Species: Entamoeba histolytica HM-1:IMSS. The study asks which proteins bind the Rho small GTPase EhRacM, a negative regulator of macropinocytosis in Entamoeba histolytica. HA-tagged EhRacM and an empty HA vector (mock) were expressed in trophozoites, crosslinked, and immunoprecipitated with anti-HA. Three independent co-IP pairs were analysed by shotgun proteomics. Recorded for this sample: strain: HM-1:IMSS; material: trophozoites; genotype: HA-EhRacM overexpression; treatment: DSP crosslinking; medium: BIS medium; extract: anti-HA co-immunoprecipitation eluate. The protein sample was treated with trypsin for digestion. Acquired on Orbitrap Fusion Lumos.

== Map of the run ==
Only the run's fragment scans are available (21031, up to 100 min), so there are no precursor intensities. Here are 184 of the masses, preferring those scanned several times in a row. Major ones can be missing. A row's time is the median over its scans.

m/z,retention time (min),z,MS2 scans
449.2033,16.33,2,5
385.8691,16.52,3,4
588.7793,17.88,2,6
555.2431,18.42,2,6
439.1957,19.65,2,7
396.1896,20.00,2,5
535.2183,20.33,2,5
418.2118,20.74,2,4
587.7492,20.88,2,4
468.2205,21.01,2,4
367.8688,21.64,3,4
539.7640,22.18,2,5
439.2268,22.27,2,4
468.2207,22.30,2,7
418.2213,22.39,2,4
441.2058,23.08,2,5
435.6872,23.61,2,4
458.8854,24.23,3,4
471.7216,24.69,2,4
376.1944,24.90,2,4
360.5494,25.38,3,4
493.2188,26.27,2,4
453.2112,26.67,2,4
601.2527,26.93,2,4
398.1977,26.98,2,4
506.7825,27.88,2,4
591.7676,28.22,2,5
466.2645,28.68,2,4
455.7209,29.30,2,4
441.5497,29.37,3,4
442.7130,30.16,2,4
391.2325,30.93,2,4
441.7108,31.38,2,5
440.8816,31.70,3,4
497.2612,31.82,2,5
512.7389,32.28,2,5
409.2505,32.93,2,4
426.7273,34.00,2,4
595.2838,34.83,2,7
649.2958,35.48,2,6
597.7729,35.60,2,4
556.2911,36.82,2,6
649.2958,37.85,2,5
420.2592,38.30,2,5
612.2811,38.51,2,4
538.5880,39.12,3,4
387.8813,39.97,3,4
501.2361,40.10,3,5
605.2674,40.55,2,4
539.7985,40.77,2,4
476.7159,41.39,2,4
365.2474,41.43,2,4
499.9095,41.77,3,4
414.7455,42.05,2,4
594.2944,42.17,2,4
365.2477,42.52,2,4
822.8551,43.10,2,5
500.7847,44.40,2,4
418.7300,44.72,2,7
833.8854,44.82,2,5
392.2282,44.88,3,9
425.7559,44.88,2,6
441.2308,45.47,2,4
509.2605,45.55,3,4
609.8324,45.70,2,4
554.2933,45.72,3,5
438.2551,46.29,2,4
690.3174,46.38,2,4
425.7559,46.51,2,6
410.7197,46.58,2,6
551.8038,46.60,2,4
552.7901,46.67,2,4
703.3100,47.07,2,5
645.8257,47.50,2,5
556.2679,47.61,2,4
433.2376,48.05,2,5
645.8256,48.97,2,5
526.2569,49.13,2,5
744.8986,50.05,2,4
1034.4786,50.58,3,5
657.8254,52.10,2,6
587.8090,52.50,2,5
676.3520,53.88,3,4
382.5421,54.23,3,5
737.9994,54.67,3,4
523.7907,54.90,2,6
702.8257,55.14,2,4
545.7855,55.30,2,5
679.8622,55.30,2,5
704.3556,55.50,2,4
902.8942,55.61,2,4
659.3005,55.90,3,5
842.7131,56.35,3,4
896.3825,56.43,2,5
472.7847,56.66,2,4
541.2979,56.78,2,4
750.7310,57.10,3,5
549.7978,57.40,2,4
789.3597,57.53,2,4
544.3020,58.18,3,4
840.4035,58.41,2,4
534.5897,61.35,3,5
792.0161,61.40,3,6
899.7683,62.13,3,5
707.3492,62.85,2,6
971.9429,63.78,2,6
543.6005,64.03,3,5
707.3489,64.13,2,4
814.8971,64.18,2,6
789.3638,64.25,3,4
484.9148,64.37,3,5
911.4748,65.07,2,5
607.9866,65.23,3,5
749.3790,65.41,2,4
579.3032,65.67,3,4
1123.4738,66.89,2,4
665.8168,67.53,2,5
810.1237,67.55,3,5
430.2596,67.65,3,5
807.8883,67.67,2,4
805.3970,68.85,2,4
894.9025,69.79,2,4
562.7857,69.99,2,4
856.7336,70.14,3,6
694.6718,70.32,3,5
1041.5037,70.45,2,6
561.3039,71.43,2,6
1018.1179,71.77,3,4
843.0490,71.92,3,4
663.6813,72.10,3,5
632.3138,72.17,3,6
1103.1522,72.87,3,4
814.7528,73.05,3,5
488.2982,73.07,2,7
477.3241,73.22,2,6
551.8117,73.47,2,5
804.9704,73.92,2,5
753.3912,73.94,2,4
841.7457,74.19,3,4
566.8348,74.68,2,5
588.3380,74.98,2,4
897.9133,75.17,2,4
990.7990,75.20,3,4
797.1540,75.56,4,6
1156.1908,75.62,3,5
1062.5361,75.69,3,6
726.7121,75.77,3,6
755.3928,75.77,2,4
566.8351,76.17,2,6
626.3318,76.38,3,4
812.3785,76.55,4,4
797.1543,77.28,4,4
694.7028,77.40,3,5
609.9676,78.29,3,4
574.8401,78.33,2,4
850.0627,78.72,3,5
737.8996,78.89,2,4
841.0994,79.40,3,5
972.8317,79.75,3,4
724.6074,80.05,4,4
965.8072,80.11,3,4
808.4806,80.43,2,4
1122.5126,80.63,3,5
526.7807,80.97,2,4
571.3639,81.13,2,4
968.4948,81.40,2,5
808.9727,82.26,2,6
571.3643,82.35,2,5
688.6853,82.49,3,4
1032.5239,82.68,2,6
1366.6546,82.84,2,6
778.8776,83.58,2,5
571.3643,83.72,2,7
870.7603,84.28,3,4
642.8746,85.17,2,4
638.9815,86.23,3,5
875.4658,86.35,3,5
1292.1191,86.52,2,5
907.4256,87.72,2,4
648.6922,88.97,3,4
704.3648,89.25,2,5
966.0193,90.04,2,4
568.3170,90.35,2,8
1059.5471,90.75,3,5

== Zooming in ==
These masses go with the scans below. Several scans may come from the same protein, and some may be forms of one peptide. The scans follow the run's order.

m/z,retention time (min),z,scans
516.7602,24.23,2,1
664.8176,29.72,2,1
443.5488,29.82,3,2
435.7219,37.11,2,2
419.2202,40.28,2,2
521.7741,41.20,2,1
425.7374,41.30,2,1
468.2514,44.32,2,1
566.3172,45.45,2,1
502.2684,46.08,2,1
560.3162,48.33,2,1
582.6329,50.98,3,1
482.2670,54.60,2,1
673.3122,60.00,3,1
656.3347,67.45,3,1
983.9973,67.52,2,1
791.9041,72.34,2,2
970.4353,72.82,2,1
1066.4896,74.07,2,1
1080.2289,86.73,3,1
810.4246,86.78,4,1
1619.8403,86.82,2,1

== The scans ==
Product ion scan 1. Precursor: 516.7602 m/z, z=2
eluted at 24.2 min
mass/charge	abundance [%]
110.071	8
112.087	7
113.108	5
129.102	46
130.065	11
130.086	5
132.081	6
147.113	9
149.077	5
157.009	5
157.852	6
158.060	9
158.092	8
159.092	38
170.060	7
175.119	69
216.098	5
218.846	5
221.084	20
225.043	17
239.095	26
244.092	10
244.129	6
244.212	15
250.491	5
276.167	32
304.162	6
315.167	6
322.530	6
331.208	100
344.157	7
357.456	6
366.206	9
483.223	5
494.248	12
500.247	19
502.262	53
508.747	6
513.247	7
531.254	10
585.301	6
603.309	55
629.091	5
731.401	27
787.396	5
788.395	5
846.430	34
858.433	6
Fragment assignments:
175.119 → y1 +R
276.167 → y2 +T
502.262 → y4 +PE
603.309 → y5 +T
731.401 → y6 +K
366.206 → y6²⁺
846.430 → y7 +D
531.254 → b4
158.092 → y1-NH3
585.301 → y5-H2O
513.247 → b4-H2O
244.129 → int. DK
112.087 → imm. R-NH3
159.092 → imm. W
Top candidate: WDKTPETR (prob. 0.99)
Source protein: Phosphoglucomutase/phosphomannomutase family protein (EHI_185280, C4M3Z6)

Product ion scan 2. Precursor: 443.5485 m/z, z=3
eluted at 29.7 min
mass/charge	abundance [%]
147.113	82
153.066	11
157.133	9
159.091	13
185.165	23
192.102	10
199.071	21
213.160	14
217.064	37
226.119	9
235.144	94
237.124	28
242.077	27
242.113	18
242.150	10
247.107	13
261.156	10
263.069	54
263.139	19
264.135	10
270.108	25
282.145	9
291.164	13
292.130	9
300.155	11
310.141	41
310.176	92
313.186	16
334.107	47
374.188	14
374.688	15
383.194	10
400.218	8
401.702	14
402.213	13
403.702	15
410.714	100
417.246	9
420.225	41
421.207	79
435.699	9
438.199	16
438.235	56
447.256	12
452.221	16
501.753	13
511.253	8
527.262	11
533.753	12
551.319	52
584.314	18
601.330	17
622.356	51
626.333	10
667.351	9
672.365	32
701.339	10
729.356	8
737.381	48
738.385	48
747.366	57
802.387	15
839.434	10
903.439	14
Fragment assignments:
147.113 → y1 +K
291.164 → y3 +GS
447.256 → y5 +GV
584.314 → y6 +H
802.387 → y8 +AM(+15.99)
401.702 → y8²⁺
903.439 → y9 +T
452.221 → y9²⁺
533.753 → y10²⁺ +Y
263.139 → b2 +YV
667.351 → y7-CH4SO
738.385 → y8-CH4SO
839.434 → y9-CH4SO
420.225 → y9-CH4SO²⁺
501.753 → y10-CH4SO²⁺
235.144 → a2
Top candidate: YVYTAM(+15.99)HGVGSK (prob. 0.99)
Source protein: Phosphoglucomutase/phosphomannomutase family protein (EHI_185280, C4M3Z6)
Probable co-eluting peptide: M(+15.99)DAIQYK/2 at m/z 442.71, with b2 263.069, y2 310.176, b3 334.107, y3 438.235, y4 551.319, y5 622.356, y6 737.381

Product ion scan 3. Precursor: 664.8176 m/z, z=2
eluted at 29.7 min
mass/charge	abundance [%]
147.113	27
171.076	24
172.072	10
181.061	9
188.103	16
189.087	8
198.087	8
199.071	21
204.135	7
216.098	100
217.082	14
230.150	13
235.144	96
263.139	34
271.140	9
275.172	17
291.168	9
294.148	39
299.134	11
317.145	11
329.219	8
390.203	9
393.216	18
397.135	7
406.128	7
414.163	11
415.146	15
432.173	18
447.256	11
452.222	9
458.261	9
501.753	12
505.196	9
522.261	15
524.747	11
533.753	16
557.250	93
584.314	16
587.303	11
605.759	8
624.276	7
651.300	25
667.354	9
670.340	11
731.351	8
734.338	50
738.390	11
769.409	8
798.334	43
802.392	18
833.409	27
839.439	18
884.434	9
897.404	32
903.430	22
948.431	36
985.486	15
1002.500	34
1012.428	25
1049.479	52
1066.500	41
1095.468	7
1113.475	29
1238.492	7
The same neutral mass as scan 2, in a different charge state and at about the same time. Shared peaks include that scan's y1, y3, y5, y6, y8, y9, y9²⁺ and y10²⁺.
Fragment assignments:
147.113 → y1 +K
291.168 → y3 +GS
447.256 → y5 +GV
584.314 → y6 +H
731.351 → y7 +M(+15.99)
802.392 → y8 +A
903.430 → y9 +T
452.222 → y9²⁺
1066.500 → y10 +Y
533.753 → y10²⁺
263.139 → b2 +YV
667.354 → y7-CH4SO
738.390 → y8-CH4SO
839.439 → y9-CH4SO
1002.500 → y10-CH4SO
1049.479 → y10-NH3
501.753 → y10-CH4SO²⁺
524.747 → y10-H2O²⁺
235.144 → a2
Top candidate: YVYTAM(+15.99)HGVGSK (prob. 0.99)
Source protein: Phosphoglucomutase/phosphomannomutase family protein (EHI_185280, C4M3Z6)
Probable co-eluting peptide: TNTDVM(+15.99)EEVM(+15.99)K/2 at m/z 664.79, with b2 216.098, y2 294.148, b3 317.145, y3 393.216, b4 432.173, y4 522.261, y5 651.300, y6 798.334, y7 897.404, y8 1012.428, y9 1113.475

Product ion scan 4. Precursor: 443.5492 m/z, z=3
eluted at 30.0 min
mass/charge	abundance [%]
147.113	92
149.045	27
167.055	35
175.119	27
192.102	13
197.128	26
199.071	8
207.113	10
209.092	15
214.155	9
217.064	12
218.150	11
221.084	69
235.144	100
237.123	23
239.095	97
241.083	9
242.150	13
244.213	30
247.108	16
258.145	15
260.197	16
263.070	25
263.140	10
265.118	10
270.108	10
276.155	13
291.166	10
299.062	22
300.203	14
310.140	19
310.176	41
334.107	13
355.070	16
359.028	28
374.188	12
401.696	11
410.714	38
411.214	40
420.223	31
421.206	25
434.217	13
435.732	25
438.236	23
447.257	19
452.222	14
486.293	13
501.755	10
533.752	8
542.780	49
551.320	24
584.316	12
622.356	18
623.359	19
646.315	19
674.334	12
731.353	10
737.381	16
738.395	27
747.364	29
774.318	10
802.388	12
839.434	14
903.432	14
Same precursor as scan 2 and at about the same time. Recurring here: scan 2's y3, y5, y6, y8, y8²⁺, y9, y9²⁺ and y10²⁺.
Fragment assignments:
147.113 → y1 +K
291.166 → y3 +GS
447.257 → y5 +GV
584.316 → y6 +H
731.353 → y7 +M(+15.99)
802.388 → y8 +A
401.696 → y8²⁺
903.432 → y9 +T
452.222 → y9²⁺
533.752 → y10²⁺ +Y
263.140 → b2 +YV
738.395 → y8-CH4SO
839.434 → y9-CH4SO
420.223 → y9-CH4SO²⁺
501.755 → y10-CH4SO²⁺
235.144 → a2
Top candidate: YVYTAM(+15.99)HGVGSK (prob. 0.99)
Source protein: Phosphoglucomutase/phosphomannomutase family protein (EHI_185280, C4M3Z6)
Probable co-eluting peptide: M(+15.99)DAIQYK/2 at m/z 442.71, with b2 263.070, y2 310.176, b3 334.107, y3 438.236, y4 551.320, y5 622.356, y6 737.381

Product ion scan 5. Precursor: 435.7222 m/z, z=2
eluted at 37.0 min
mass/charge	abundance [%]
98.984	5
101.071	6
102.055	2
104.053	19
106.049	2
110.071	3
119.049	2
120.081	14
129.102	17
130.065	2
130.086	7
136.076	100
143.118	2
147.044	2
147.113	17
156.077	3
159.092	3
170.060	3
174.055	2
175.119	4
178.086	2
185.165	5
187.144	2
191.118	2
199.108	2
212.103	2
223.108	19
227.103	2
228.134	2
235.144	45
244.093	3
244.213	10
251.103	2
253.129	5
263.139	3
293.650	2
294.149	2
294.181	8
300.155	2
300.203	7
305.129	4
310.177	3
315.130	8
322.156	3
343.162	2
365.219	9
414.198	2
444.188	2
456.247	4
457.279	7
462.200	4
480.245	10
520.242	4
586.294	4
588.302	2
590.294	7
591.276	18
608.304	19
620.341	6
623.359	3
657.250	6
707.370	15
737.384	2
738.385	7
Fragment assignments:
147.113 → y1 +K
294.181 → y2 +F
365.219 → y3 +A
480.245 → y4 +D
608.304 → y5 +Q
707.370 → y6 +V
263.139 → b2 +YV
129.102 → y1-H2O
130.086 → y1-NH3
590.294 → y5-H2O
591.276 → y5-NH3
235.144 → a2
228.134 → int. VQ
244.093 → int. QD
315.130 → int. QDA
343.162 → int. VQD
414.198 → int. VQDA
462.200 → int. QDAF
101.071 → imm. Q
120.081 → imm. F
136.076 → imm. Y
Top candidate: YVQDAFK (prob. 0.99)
Source protein: Phosphoglucomutase/phosphomannomutase family protein (EHI_185280, C4M3Z6)

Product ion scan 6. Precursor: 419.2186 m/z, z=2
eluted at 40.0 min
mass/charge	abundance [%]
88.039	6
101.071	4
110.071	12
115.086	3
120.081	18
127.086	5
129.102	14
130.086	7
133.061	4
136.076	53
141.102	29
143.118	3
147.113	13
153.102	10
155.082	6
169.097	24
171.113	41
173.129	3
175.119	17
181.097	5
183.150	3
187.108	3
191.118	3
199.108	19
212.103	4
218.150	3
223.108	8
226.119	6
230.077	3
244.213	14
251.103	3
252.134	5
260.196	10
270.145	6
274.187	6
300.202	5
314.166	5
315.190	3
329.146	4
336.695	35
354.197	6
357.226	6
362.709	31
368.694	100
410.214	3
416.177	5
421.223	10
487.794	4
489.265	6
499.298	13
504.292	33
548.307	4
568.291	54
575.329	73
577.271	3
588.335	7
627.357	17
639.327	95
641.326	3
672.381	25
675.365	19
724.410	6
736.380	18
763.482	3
Fragment assignments:
175.119 → y1 +R
274.187 → y2 +V
421.223 → y3 +M(+15.99)
568.291 → y4 +F
639.327 → y5 +A
736.380 → y6 +P
368.694 → y6²⁺
199.108 → b2 +TP
270.145 → b3 +A
357.226 → y3-CH4SO
504.292 → y4-CH4SO
575.329 → y5-CH4SO
672.381 → y6-CH4SO
336.695 → y6-CH4SO²⁺
181.097 → b2-H2O
252.134 → b3-H2O
171.113 → a2
410.214 → precursor-H2O²⁺
141.102 → int. PA-CO
169.097 → int. PA
120.081 → imm. F
Top candidate: TPAFM(+15.99)VR (prob. 0.99)
Source protein: Phosphoglucomutase/phosphomannomutase family protein (EHI_185280, C4M3Z6)

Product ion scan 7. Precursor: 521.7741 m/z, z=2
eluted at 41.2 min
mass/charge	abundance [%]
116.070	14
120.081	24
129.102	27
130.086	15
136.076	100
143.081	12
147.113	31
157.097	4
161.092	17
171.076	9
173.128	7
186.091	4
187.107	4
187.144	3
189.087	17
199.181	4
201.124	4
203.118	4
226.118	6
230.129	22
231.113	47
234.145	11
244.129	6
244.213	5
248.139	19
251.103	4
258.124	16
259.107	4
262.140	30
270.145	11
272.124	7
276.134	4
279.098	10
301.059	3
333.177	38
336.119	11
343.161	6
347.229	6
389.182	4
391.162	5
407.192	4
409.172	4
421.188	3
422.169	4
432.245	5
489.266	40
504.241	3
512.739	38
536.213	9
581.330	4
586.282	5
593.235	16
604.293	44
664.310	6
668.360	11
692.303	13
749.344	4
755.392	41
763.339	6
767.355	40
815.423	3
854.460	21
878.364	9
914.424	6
Fragment assignments:
147.113 → y1 +K
234.145 → y2 +S
347.229 → y3 +I
581.330 → y5 +SF
668.360 → y6 +S
755.392 → y7 +S
854.460 → y8 +V
189.087 → b2 +ST
129.102 → y1-H2O
130.086 → y1-NH3
171.076 → b2-H2O
270.145 → b3-H2O
161.092 → a2
409.172 → int. SSSF
120.081 → imm. F
Top candidate: STVSSSFISK (prob. 0.99)
Source protein: Phosphoglucomutase/phosphomannomutase family protein (EHI_185280, C4M3Z6)
Probable co-eluting peptide: QFYDGVADK/2 at m/z 521.75, with y2 262.140, b2 276.134, y3 333.177, y4 432.245, y5 489.266, y6 604.293, y7 767.355, y8 914.424

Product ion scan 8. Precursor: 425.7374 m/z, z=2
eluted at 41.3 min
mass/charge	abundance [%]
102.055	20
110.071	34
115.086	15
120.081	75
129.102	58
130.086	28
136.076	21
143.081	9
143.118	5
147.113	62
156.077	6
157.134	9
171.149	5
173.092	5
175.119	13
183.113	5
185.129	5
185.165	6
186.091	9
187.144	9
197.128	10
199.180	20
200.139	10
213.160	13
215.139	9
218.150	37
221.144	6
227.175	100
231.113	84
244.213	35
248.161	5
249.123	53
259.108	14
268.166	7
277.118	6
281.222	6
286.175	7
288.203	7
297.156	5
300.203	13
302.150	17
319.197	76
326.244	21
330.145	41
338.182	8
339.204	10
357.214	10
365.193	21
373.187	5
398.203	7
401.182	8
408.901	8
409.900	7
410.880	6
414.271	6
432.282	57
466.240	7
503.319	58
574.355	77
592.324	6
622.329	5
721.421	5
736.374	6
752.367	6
Fragment assignments:
147.113 → y1 +K
218.150 → y2 +A
319.197 → y3 +T
432.282 → y4 +I
503.319 → y5 +A
574.355 → y6 +A
721.421 → y7 +F
277.118 → b2 +EF
129.102 → y1-H2O
130.086 → y1-NH3
200.139 → y2-H2O
414.271 → y4-H2O
259.108 → b2-H2O
330.145 → b3-H2O
401.182 → b4-H2O
102.055 → a1
249.123 → a2
115.086 → int. AA-CO
143.081 → int. AA
157.134 → int. AI-CO
173.092 → int. TA
185.129 → int. AI
187.144 → int. IT-CO
197.128 → int. IT-H2O
215.139 → int. IT
268.166 → int. AIT-H2O
286.175 → int. AIT
357.214 → int. AAIT
120.081 → imm. F
Top candidate: EFAAITAK (prob. 0.99)
Source protein: Phosphoglucomutase/phosphomannomutase family protein (EHI_185280, C4M3Z6)

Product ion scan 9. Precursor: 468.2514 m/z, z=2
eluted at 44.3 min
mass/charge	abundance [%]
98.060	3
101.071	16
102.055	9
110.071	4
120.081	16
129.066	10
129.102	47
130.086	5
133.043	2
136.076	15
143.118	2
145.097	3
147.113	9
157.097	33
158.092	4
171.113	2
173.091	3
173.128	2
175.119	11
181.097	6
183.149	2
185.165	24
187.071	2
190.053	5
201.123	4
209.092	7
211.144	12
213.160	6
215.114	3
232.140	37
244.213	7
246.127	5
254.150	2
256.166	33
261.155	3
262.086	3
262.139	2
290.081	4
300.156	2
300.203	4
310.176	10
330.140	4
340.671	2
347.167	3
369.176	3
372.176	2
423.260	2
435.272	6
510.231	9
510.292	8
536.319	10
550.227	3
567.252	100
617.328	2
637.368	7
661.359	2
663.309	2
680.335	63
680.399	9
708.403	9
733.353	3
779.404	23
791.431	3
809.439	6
Fragment assignments:
175.119 → y1 +R
232.140 → y2 +G
347.167 → y3 +D
510.231 → y4 +Y
567.252 → y5 +G
680.335 → y6 +I
340.671 → y6²⁺
779.404 → y7 +V
157.097 → b2 +GV
256.166 → b3 +V
158.092 → y1-NH3
215.114 → y2-NH3
330.140 → y3-NH3
550.227 → y5-NH3
663.309 → y6-NH3
129.102 → a2
143.118 → int. IG-CO
171.113 → int. IG
185.165 → int. VI-CO
213.160 → int. VI
136.076 → imm. Y
Top candidate: GVVIGYDGR (prob. 0.99)
Source protein: Phosphoglucomutase/phosphomannomutase family protein (EHI_185280, C4M3Z6)

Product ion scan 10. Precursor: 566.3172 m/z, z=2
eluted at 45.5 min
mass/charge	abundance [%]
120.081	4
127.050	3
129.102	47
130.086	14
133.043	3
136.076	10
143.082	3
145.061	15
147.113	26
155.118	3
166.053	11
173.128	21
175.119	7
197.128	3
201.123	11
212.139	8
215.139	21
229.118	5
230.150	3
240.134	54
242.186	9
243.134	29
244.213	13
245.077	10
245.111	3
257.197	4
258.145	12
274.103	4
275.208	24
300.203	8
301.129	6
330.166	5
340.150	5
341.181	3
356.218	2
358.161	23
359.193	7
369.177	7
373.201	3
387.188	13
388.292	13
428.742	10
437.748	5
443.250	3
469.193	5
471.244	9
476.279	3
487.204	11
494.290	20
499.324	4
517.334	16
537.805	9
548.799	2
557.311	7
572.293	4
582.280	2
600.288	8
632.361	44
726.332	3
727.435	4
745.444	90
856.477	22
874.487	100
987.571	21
Fragment assignments:
147.113 → y1 +K
275.208 → y2 +K
632.361 → y5 +LDE
745.444 → y6 +I
874.487 → y7 +E
437.748 → y7²⁺
258.145 → b2 +EK
387.188 → b3 +E
129.102 → y1-H2O
130.086 → y1-NH3
257.197 → y2-H2O
727.435 → y6-H2O
856.477 → y7-H2O
428.742 → y7-H2O²⁺
240.134 → b2-H2O
369.177 → b3-H2O
230.150 → a2
359.193 → a3
557.311 → precursor-H2O²⁺
201.123 → int. LD-CO
215.139 → int. EI-CO
229.118 → int. LD
243.134 → int. EI
245.077 → int. DE
340.150 → int. LDE-H2O
356.218 → int. EIL
358.161 → int. LDE
471.244 → int. EILD
Top candidate: EKEILDEKK (prob. 0.80)

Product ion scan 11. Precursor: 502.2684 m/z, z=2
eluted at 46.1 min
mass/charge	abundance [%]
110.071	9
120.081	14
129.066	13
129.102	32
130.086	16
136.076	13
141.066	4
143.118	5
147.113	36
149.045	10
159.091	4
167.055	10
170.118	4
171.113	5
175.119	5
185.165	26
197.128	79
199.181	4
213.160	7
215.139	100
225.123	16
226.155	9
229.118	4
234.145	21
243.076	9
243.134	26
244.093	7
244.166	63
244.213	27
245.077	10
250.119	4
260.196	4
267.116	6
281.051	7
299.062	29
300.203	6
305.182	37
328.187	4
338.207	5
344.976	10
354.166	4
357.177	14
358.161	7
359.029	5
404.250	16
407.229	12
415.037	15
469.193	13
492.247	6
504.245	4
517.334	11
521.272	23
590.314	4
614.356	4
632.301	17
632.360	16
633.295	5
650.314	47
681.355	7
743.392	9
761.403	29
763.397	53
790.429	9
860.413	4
Fragment assignments:
147.113 → y1 +K
234.145 → y2 +S
305.182 → y3 +A
404.250 → y4 +V
517.334 → y5 +L
632.360 → y6 +D
761.403 → y7 +E
243.134 → b2 +EI
129.102 → y1-H2O
130.086 → y1-NH3
614.356 → y6-H2O
743.392 → y7-H2O
225.123 → b2-H2O
354.166 → b3-H2O
469.193 → b4-H2O
215.139 → a2
328.187 → int. DLV
358.161 → int. IED
Top candidate: EIEDLVASK (prob. 0.99)
Source protein: Phosphoglucomutase/phosphomannomutase family protein (EHI_185280, C4M3Z6)
Probable co-eluting peptide: ELLENYPK/2 at m/z 503.27, with y2 244.166, y3 407.229, y4 521.272, y5 650.314, y6 763.397

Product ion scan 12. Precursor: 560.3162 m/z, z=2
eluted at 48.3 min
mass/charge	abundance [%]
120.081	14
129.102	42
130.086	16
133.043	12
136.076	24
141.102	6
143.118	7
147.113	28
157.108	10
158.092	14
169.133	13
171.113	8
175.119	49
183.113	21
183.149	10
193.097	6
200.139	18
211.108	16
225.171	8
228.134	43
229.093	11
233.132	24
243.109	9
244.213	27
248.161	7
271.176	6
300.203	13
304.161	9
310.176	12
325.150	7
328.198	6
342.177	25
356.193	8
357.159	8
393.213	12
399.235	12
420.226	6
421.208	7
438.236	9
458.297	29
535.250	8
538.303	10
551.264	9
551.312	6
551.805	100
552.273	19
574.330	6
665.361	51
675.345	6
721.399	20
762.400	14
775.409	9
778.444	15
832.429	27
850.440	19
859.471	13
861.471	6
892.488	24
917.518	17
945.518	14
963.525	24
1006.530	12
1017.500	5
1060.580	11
Fragment assignments:
175.119 → y1 +R
574.330 → y6
721.399 → y7 +F
850.440 → y8 +E
963.525 → y9 +I
399.235 → b3 +RIE
775.409 → b7
832.429 → b8 +G
945.518 → b9 +L
157.108 → y1-H2O
158.092 → y1-NH3
271.176 → y2-NH3
328.198 → y3-NH3
917.518 → a9
551.312 → precursor-H2O²⁺
551.805 → precursor-NH3²⁺
120.081 → imm. F
Top candidate: RIEFGTAGLR (prob. 0.98)
Source protein: Phosphoglucomutase/phosphomannomutase family protein (EHI_185280, C4M3Z6)
Probable co-eluting peptide: LNNIINQYK/2 at m/z 560.31, with y1 147.113, b2 228.134, y2 310.176, b3 342.177, y3 438.236, y5 665.361, y6 778.444, y7 892.488, y8 1006.530

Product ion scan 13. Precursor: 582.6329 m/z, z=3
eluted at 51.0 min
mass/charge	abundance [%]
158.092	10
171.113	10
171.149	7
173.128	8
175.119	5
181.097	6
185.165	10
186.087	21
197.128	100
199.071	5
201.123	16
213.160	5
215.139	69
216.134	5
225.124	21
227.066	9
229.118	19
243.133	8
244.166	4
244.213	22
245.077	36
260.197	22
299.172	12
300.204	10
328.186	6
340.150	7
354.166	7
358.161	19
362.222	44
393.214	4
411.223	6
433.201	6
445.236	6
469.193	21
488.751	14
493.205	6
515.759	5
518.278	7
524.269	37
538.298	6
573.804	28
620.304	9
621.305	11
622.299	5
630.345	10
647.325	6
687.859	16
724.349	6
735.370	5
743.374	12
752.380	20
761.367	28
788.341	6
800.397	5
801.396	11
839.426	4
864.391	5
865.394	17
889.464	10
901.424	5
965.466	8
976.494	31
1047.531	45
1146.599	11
Relative to scan 11, this peptide measures about 742.35 Da heavier. The peaks in common include that scan's b2. Moved by the same mass: that scan's y1 to 889.464 (y7 here), y2 to 976.494 (y8 here), y3 to 1047.531 (y9 here), y4 to 1146.599 (y10 here).
Fragment assignments:
260.197 → y2 +LK
518.278 → y4 +EE
647.325 → y5 +E
761.367 → y6 +N
889.464 → y7 +K
445.236 → y7²⁺
976.494 → y8 +S
488.751 → y8²⁺
1047.531 → y9 +A
524.269 → y9²⁺
1146.599 → y10 +V
573.804 → y10²⁺
630.345 → y11²⁺ +L
687.859 → y12²⁺ +D
752.380 → y13²⁺ +E
243.133 → b2 +EI
800.397 → b14²⁺
515.759 → y9-NH3²⁺
743.374 → y13-H2O²⁺
225.124 → b2-H2O
354.166 → b3-H2O
469.193 → b4-H2O
215.139 → a2
171.113 → int. VA
185.165 → int. LV-CO
201.123 → int. DL-CO
213.160 → int. LV
216.134 → int. SK
227.066 → int. ED-H2O
229.118 → int. DL
245.077 → int. ED
328.186 → int. DLV
340.150 → int. IED-H2O
358.161 → int. IED
Top candidate: EIEDLVASKNEEELK (prob. 0.99)
Source protein: Phosphoglucomutase/phosphomannomutase family protein (EHI_185280, C4M3Z6)

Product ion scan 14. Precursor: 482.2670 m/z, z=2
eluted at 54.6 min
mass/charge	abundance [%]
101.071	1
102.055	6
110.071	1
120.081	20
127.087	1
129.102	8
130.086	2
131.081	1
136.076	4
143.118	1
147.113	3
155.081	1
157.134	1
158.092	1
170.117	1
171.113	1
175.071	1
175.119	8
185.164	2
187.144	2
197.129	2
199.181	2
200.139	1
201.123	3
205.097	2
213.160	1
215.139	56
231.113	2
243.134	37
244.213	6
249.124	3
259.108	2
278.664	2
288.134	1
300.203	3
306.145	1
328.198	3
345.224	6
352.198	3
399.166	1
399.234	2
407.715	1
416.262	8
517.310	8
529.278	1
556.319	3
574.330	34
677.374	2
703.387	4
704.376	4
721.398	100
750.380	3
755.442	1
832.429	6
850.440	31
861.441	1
Against scan 12, the neutral mass is about 156.10 Da lighter. The peaks in common include that scan's y1, y6, y7 and y8. Shifted by that mass: that scan's b3 to 243.134 (b2 here).
Fragment assignments:
175.119 → y1 +R
345.224 → y3 +GL
416.262 → y4 +A
517.310 → y5 +T
574.330 → y6 +G
721.398 → y7 +F
850.440 → y8 +E
243.134 → b2 +IE
158.092 → y1-NH3
328.198 → y3-NH3
399.234 → y4-NH3
556.319 → y6-H2O
278.664 → y6-H2O²⁺
703.387 → y7-H2O
704.376 → y7-NH3
352.198 → y7-H2O²⁺
832.429 → y8-H2O
215.139 → a2
143.118 → int. GL-CO
171.113 → int. GL
205.097 → int. FG
288.134 → int. FGT-H2O
306.145 → int. FGT
102.055 → imm. E
120.081 → imm. F
Top candidate: IEFGTAGLR (prob. 0.99)
Source protein: Phosphoglucomutase/phosphomannomutase family protein (EHI_185280, C4M3Z6)

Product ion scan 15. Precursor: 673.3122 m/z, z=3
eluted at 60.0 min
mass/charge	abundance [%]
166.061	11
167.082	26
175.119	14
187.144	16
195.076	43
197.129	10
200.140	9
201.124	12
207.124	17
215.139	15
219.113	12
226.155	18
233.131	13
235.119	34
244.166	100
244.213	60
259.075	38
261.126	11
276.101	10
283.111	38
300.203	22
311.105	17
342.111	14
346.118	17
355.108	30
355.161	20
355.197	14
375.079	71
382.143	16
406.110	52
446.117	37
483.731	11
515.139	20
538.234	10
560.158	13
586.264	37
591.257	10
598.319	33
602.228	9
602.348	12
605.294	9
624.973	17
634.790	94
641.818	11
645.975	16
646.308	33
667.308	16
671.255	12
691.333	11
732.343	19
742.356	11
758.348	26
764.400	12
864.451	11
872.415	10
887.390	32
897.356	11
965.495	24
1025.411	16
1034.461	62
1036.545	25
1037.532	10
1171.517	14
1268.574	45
Fragment assignments:
244.166 → y2 +PK
598.319 → y5 +PEQ
758.348 → y6 +C(+57.02)
887.390 → y7 +E
1034.461 → y8 +F
1171.517 → y9 +H
586.264 → y9²⁺
1268.574 → y10 +P
634.790 → y10²⁺
691.333 → y11²⁺ +I
276.101 → b2 +QM(+15.99)
226.155 → y2-H2O
355.197 → y3-NH3
259.075 → b2-NH3
406.110 → b3-NH3
732.343 → b6-H2O
483.731 → b8-H2O²⁺
667.308 → precursor-H2O³⁺
187.144 → int. LT-CO
197.129 → int. LT-H2O
207.124 → int. PH-CO
215.139 → int. LT
233.131 → int. M(+15.99)L-CO
235.119 → int. PH
261.126 → int. M(+15.99)L
355.161 → int. PEQ
Top candidate: QM(+15.99)M(+15.99)LTIPHFEC(+57.02)PEQPK (prob. 0.99)
Source protein: Phosphoglucomutase/phosphomannomutase family protein (EHI_185280, C4M3Z6)

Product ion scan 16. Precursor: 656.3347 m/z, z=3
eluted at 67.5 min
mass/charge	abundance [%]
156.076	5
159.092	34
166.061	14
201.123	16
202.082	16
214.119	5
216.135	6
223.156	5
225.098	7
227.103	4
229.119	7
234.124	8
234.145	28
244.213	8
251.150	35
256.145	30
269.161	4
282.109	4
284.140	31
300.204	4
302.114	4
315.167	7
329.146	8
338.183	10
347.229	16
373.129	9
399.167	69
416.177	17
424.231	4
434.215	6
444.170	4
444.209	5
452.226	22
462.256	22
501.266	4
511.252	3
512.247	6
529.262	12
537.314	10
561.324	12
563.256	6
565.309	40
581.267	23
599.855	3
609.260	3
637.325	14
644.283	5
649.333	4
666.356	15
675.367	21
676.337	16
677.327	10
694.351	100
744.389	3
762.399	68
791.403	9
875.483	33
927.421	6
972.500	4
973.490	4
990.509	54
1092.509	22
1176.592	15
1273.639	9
Fragment assignments:
234.145 → y2 +SK
347.229 → y3 +I
462.256 → y4 +D
561.324 → y5 +V
675.367 → y6 +N
762.399 → y7 +S
875.483 → y8 +L
990.509 → y9 +D
1176.592 → y10 +W
1273.639 → y11 +P
637.325 → y11²⁺
251.150 → b2 +IH
338.183 → b3 +S
452.226 → b4 +N
565.309 → b5 +L
694.351 → b6 +E
791.403 → b7 +P
1092.509 → b9 +WD
216.135 → y2-H2O
744.389 → y7-H2O
972.500 → y9-H2O
973.490 → y9-NH3
434.215 → b4-H2O
676.337 → b6-H2O
677.327 → b6-NH3
223.156 → a2
424.231 → a4
537.314 → a5
666.356 → a6
201.123 → int. LS
202.082 → int. SN
214.119 → int. NV
225.098 → int. HS
227.103 → int. EP
229.119 → int. DL
256.145 → int. PW-CO
284.140 → int. PW
302.114 → int. WD
315.167 → int. SNL
329.146 → int. NVD
399.167 → int. PWD
416.177 → int. SNVD
444.209 → int. SNLE
512.247 → int. PWDL
159.092 → imm. W
Top candidate: IHSNLEPWDLSNVDISK (prob. 0.99)
Source protein: Phosphoglucomutase/phosphomannomutase family protein (EHI_185280, C4M3Z6)

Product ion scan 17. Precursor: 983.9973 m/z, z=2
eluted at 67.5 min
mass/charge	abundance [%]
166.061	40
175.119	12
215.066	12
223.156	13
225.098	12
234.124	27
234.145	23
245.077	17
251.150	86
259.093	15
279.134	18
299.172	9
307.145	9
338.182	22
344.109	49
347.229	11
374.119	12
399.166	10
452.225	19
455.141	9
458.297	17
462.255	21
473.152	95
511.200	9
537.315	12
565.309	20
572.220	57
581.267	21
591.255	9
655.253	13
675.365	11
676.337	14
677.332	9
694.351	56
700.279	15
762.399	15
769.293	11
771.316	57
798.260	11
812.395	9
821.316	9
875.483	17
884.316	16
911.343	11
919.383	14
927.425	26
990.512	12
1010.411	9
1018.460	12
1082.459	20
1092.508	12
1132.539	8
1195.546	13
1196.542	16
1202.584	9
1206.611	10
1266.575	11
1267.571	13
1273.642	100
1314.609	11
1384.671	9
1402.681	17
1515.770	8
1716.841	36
Same neutral mass as scan 16, at another charge and at about the same time. Shared peaks include scan 16's y2, y3, y4, y6, y7, y8, y9 and y11.
Fragment assignments:
234.145 → y2 +SK
347.229 → y3 +I
462.255 → y4 +D
675.365 → y6 +NV
762.399 → y7 +S
875.483 → y8 +L
990.512 → y9 +D
1273.642 → y11 +PW
1402.681 → y12 +E
1515.770 → y13 +L
1716.841 → y15 +SN
251.150 → b2 +IH
338.182 → b3 +S
452.225 → b4 +N
565.309 → b5 +L
694.351 → b6 +E
1092.508 → b9 +PWD
1384.671 → y12-H2O
676.337 → b6-H2O
223.156 → a2
537.315 → a5
225.098 → int. HS
399.166 → int. PWD
Top candidate: IHSNLEPWDLSNVDISK (prob. 0.99)
Source protein: Phosphoglucomutase/phosphomannomutase family protein (EHI_185280, C4M3Z6)
Probable co-eluting peptide: M(+15.99)YAGEDDLVVAEVDC(+57.02)TANQETC(+57.02)NKYEVHGYPTLK/4 at m/z 984.69, with y4 458.297, b7 798.260, b8 911.343, b9 1010.411, y10 1206.611

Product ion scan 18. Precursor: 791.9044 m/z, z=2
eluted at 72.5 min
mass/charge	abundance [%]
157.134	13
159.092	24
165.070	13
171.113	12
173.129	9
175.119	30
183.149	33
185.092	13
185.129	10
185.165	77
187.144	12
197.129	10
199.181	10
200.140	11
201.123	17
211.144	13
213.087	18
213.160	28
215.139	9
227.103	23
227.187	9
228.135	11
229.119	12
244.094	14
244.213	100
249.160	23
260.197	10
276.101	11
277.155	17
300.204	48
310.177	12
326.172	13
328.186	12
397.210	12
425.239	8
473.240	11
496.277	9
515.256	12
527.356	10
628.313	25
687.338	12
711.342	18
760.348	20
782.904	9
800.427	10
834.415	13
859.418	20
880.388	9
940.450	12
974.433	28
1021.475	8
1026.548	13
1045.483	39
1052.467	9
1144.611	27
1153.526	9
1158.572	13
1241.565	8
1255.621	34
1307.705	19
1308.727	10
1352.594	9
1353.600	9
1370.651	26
Fragment assignments:
310.177 → y2 +YK
473.240 → y3 +Y
760.348 → y6 +SAE
859.418 → y7 +V
1045.483 → y9 +AD
1158.572 → y10 +L
1255.621 → y11 +P
628.313 → y11²⁺
1370.651 → y12 +D
213.160 → b2 +VI
328.186 → b3 +D
425.239 → b4 +P
185.165 → a2
782.904 → precursor-H2O²⁺
326.172 → int. IDP
397.210 → int. DPLA
496.277 → int. PLADV
Top candidate: VIDPLADVSAEYYK (prob. 0.99)
Source protein: Phosphoglucomutase/phosphomannomutase family protein (EHI_185280, C4M3Z6)

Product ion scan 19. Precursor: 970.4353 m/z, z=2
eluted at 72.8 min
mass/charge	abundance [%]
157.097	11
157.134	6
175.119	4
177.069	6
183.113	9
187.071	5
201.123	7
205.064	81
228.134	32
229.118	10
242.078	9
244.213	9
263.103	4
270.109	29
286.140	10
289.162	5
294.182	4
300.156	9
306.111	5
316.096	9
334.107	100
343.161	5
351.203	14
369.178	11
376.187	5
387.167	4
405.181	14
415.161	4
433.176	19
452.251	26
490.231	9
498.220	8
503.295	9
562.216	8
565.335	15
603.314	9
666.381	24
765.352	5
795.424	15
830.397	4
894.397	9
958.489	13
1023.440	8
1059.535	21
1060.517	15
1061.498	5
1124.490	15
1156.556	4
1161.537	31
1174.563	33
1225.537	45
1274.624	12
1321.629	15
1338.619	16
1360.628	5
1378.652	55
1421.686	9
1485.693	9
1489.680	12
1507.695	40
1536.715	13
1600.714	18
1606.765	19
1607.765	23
Fragment assignments:
294.182 → y2 +FK
351.203 → y3 +G
452.251 → y4 +T
565.335 → y5 +L
666.381 → y6 +T
795.424 → y7 +E
958.489 → y8 +Y
1059.535 → y9 +T
1174.563 → y10 +D
1321.629 → y11 +F
1378.652 → y12 +G
1507.695 → y13 +E
1606.765 → y14 +V
205.064 → b2 +M(+15.99)G
334.107 → b3 +E
433.176 → b4 +V
562.216 → b5 +E
1156.556 → y10-H2O
1489.680 → y13-H2O
270.109 → b3-CH4SO
316.096 → b3-H2O
369.178 → b4-CH4SO
415.161 → b4-H2O
498.220 → b5-CH4SO
177.069 → a2
306.111 → a3
405.181 → a4
187.071 → int. GE
201.123 → int. EV-CO
229.118 → int. EV
263.103 → int. FD
286.140 → int. GEV
1607.765 → y14+i
Top candidate: M(+15.99)GEVEGFDTYETLTGFK (prob. 0.99)
Source protein: Phosphoglucomutase/phosphomannomutase family protein (EHI_185280, C4M3Z6)
Probable co-eluting peptide: GVAIDFITTEEM(+15.99)DTINR/2 at m/z 970.97, with b2 157.097, y1 175.119, b3 228.134, y2 289.162, y4 503.295, b6 603.314, y6 765.352, y7 894.397, y8 1023.440, y9 1124.490, y10 1225.537, y11 1338.619, y12 1485.693, y13 1600.714

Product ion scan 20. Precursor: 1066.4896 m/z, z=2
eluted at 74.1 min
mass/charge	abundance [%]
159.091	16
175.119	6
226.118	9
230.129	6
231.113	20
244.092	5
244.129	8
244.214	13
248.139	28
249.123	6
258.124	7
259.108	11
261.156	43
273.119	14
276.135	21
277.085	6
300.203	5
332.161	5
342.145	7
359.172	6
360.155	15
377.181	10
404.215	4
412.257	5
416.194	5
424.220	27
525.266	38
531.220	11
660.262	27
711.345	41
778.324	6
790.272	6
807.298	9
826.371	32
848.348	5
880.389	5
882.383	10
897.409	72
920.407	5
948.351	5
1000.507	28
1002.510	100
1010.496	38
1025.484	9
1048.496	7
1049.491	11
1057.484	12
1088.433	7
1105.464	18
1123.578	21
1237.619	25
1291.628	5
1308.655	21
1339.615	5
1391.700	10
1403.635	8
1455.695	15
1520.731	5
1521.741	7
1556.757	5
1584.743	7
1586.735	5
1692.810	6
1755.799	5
Fragment assignments:
261.156 → y2 +NK
424.220 → y3 +Y
525.266 → y4 +T
711.345 → y5 +W
826.371 → y6 +D
897.409 → y7 +A
1010.496 → y8 +I
1123.578 → y9 +L
1237.619 → y10 +N
1308.655 → y11 +A
1455.695 → y12 +M(+15.99)
1584.743 → y13 +E
1755.799 → y15 +GN
276.135 → b2 +QF
377.181 → b3 +T
244.129 → y2-NH3
880.389 → y7-NH3
1291.628 → y11-NH3
1391.700 → y12-CH4SO
1520.731 → y13-CH4SO
920.407 → y16-NH3²⁺
258.124 → b2-H2O
259.108 → b2-NH3
359.172 → b3-H2O
360.155 → b3-NH3
416.194 → b4-H2O
531.220 → b5-NH3
660.262 → b6-NH3
807.298 → b7-NH3
1105.464 → b10-NH3
1403.635 → b13-H2O
248.139 → a2
1057.484 → precursor-H2O²⁺
231.113 → int. FT-H2O
244.092 → int. NE
249.123 → int. FT
273.119 → int. TGN
277.085 → int. EM(+15.99)
412.257 → int. ANLI
159.091 → imm. W
1521.741 → y13-CH4SO+i
Top candidate: QFTGNEM(+15.99)ANLIADWTYNK (prob. 0.99)
Source protein: Phosphoglucomutase/phosphomannomutase family protein (EHI_185280, C4M3Z6)

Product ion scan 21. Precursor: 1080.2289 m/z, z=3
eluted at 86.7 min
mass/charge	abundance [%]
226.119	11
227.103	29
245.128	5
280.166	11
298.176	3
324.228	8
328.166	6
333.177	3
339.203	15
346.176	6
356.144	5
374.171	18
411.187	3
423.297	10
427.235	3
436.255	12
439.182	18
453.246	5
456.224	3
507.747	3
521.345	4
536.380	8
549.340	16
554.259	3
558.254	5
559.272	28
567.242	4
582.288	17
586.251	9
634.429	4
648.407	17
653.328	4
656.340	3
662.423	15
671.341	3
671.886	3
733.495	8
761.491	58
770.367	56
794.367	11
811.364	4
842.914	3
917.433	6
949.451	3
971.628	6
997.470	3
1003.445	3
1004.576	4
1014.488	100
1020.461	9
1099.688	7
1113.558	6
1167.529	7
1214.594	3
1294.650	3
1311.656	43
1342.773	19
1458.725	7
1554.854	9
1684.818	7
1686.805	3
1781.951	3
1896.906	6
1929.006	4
Fragment assignments:
333.177 → y3 +EGK
559.272 → y5 +PE
770.367 → y7 +PN
917.433 → y8 +F
1014.488 → y9 +P
507.747 → y9²⁺
1113.558 → y10 +V
1214.594 → y11 +T
1311.656 → y12 +P
1458.725 → y13 +F
1684.818 → y15 +PE
842.914 → y15²⁺
1896.906 → y17 +PD
339.203 → b3 +LPQ
436.255 → b4 +P
549.340 → b5 +I
662.423 → b6 +L
761.491 → b7 +V
971.628 → b9 +PL
1099.688 → b10 +Q
1342.773 → b12 +NE
1554.854 → b14 +PD
997.470 → y9-NH3
521.345 → a5
634.429 → a6
733.495 → a7
226.119 → int. PQ
227.103 → int. EP
245.128 → int. FP
280.166 → int. PTV-H2O
298.176 → int. PTV
324.228 → int. PIL
328.166 → int. FPT-H2O
346.176 → int. FPT
356.144 → int. PEE
374.171 → int. PEF
423.297 → int. PILV
439.182 → int. EPDP
453.246 → int. PLQN
456.224 → int. PFPN
567.242 → int. PNPEE
582.288 → int. PLQNE
586.251 → int. PDPEF
648.407 → int. PQPILV
671.341 → int. PEFPTV
Top candidate: LPQPILVPLQNEPDPEFPTVPFPNPEEGK (prob. 0.99)
Source protein: Phosphoglucomutase/phosphomannomutase family protein (EHI_185280, C4M3Z6)

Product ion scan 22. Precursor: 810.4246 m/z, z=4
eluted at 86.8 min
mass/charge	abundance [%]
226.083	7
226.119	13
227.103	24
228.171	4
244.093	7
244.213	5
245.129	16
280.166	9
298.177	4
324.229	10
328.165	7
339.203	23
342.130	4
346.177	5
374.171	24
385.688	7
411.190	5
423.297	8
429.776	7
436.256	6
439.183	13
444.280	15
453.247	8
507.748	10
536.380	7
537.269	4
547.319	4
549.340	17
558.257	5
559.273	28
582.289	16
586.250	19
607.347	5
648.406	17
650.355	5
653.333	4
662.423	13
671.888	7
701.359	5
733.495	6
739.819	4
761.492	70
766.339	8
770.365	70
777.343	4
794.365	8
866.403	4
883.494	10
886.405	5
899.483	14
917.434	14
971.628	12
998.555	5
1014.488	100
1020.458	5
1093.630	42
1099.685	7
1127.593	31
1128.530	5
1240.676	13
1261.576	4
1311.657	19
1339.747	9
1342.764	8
The same neutral mass as scan 21, at another charge and at about the same time. Shared peaks include scan 21's b10, b12, y5, y7, y8, y9, y9²⁺ and y12.
Fragment assignments:
559.273 → y5
770.365 → y7 +PN
385.688 → y7²⁺
917.434 → y8 +F
1014.488 → y9 +P
507.748 → y9²⁺
1311.657 → y12 +PTV
339.203 → b3 +LPQ
436.256 → b4 +P
549.340 → b5 +I
662.423 → b6 +L
761.492 → b7 +V
971.628 → b9 +PL
1099.685 → b10 +Q
1342.764 → b12 +NE
733.495 → a7
226.083 → int. NE-H2O
226.119 → int. PQ
227.103 → int. EP
244.093 → int. NE
245.129 → int. FP
280.166 → int. PTV-H2O
298.177 → int. PTV
324.229 → int. PIL
328.165 → int. FPT-H2O
342.130 → int. EPD
346.177 → int. FPT
374.171 → int. PEF
423.297 → int. PILV
439.183 → int. EPDP
453.247 → int. PLQN
582.289 → int. PLQNE
586.250 → int. PDPEF
648.406 → int. PQPILV
Top candidate: LPQPILVPLQNEPDPEFPTVPFPNPEEGK (prob. 0.90)
Source protein: Phosphoglucomutase/phosphomannomutase family protein (EHI_185280, C4M3Z6)

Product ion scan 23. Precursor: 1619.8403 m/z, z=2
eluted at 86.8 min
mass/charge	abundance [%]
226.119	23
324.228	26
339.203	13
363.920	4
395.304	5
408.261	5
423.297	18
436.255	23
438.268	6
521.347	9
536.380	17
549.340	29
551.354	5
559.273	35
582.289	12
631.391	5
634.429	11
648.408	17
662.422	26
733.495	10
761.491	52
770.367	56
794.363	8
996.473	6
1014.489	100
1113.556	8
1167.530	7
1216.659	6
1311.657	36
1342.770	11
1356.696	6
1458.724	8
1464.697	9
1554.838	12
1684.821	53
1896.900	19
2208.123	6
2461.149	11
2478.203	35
Same neutral mass as scan 21, in a different charge state and at about the same time. Recurring here: that scan's y5, y7, y9, y10, y12, y13, y15 and y17.
Fragment assignments:
559.273 → y5
770.367 → y7 +PN
1014.489 → y9 +PF
1113.556 → y10 +V
1311.657 → y12 +PT
1458.724 → y13 +F
1684.821 → y15 +PE
1896.900 → y17 +PD
339.203 → b3 +LPQ
436.255 → b4 +P
549.340 → b5 +I
662.422 → b6 +L
761.491 → b7 +V
1342.770 → b12
996.473 → y9-H2O
2461.149 → y22-NH3
408.261 → a4
521.347 → a5
634.429 → a6
733.495 → a7
226.119 → int. PQ
324.228 → int. PIL
423.297 → int. PILV
438.268 → int. VPLQ
582.289 → int. PLQNE
648.408 → int. PQPILV
Top candidate: LPQPILVPLQNEPDPEFPTVPFPNPEEGK (prob. 0.90)
Source protein: Phosphoglucomutase/phosphomannomutase family protein (EHI_185280, C4M3Z6)

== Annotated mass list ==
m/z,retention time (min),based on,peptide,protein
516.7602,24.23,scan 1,WDKTPETR,Phosphoglucomutase/phosphomannomutase family protein (C4M3Z6)
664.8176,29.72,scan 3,YVYTAM(+15.99)HGVGSK,Phosphoglucomutase/phosphomannomutase family protein (C4M3Z6)
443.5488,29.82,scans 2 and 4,YVYTAM(+15.99)HGVGSK,Phosphoglucomutase/phosphomannomutase family protein (C4M3Z6)
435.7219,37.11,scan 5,YVQDAFK,Phosphoglucomutase/phosphomannomutase family protein (C4M3Z6)
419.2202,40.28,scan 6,TPAFM(+15.99)VR,Phosphoglucomutase/phosphomannomutase family protein (C4M3Z6)
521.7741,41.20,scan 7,STVSSSFISK,Phosphoglucomutase/phosphomannomutase family protein (C4M3Z6)
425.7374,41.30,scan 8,EFAAITAK,Phosphoglucomutase/phosphomannomutase family protein (C4M3Z6)
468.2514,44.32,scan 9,GVVIGYDGR,Phosphoglucomutase/phosphomannomutase family protein (C4M3Z6)
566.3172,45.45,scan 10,EKEILDEKK (uncertain),-
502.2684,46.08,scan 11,EIEDLVASK,Phosphoglucomutase/phosphomannomutase family protein (C4M3Z6)
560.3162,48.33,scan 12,RIEFGTAGLR,Phosphoglucomutase/phosphomannomutase family protein (C4M3Z6)
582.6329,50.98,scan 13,EIEDLVASKNEEELK,Phosphoglucomutase/phosphomannomutase family protein (C4M3Z6)
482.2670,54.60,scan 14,IEFGTAGLR,Phosphoglucomutase/phosphomannomutase family protein (C4M3Z6)
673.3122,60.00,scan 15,QM(+15.99)M(+15.99)LTIPHFEC(+57.02)PEQPK,Phosphoglucomutase/phosphomannomutase family protein (C4M3Z6)
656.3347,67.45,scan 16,IHSNLEPWDLSNVDISK,Phosphoglucomutase/phosphomannomutase family protein (C4M3Z6)
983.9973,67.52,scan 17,IHSNLEPWDLSNVDISK,Phosphoglucomutase/phosphomannomutase family protein (C4M3Z6)
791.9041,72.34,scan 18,VIDPLADVSAEYYK,Phosphoglucomutase/phosphomannomutase family protein (C4M3Z6)
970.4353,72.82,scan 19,M(+15.99)GEVEGFDTYETLTGFK,Phosphoglucomutase/phosphomannomutase family protein (C4M3Z6)
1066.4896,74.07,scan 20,QFTGNEM(+15.99)ANLIADWTYNK,Phosphoglucomutase/phosphomannomutase family protein (C4M3Z6)
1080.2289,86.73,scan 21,LPQPILVPLQNEPDPEFPTVPFPNPEEGK,Phosphoglucomutase/phosphomannomutase family protein (C4M3Z6)
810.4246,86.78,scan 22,LPQPILVPLQNEPDPEFPTVPFPNPEEGK,Phosphoglucomutase/phosphomannomutase family protein (C4M3Z6)
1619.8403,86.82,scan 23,LPQPILVPLQNEPDPEFPTVPFPNPEEGK,Phosphoglucomutase/phosphomannomutase family protein (C4M3Z6)

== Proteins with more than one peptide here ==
- Scans 1, 2, 3, 4, 5, 6, 7, 8, 9, 11, 12, 13, 14, 15, 16, 17, 18, 19, 20, 21, 22 and 23: 17 peptides of Phosphoglucomutase/phosphomannomutase family protein (EHI_185280, C4M3Z6). These scans cover residues 25-32, 34-48, 54-63, 100-108, 113-120, 190-236, 239-257, 261-289, 329-346 and 354-387 of its 594 residues.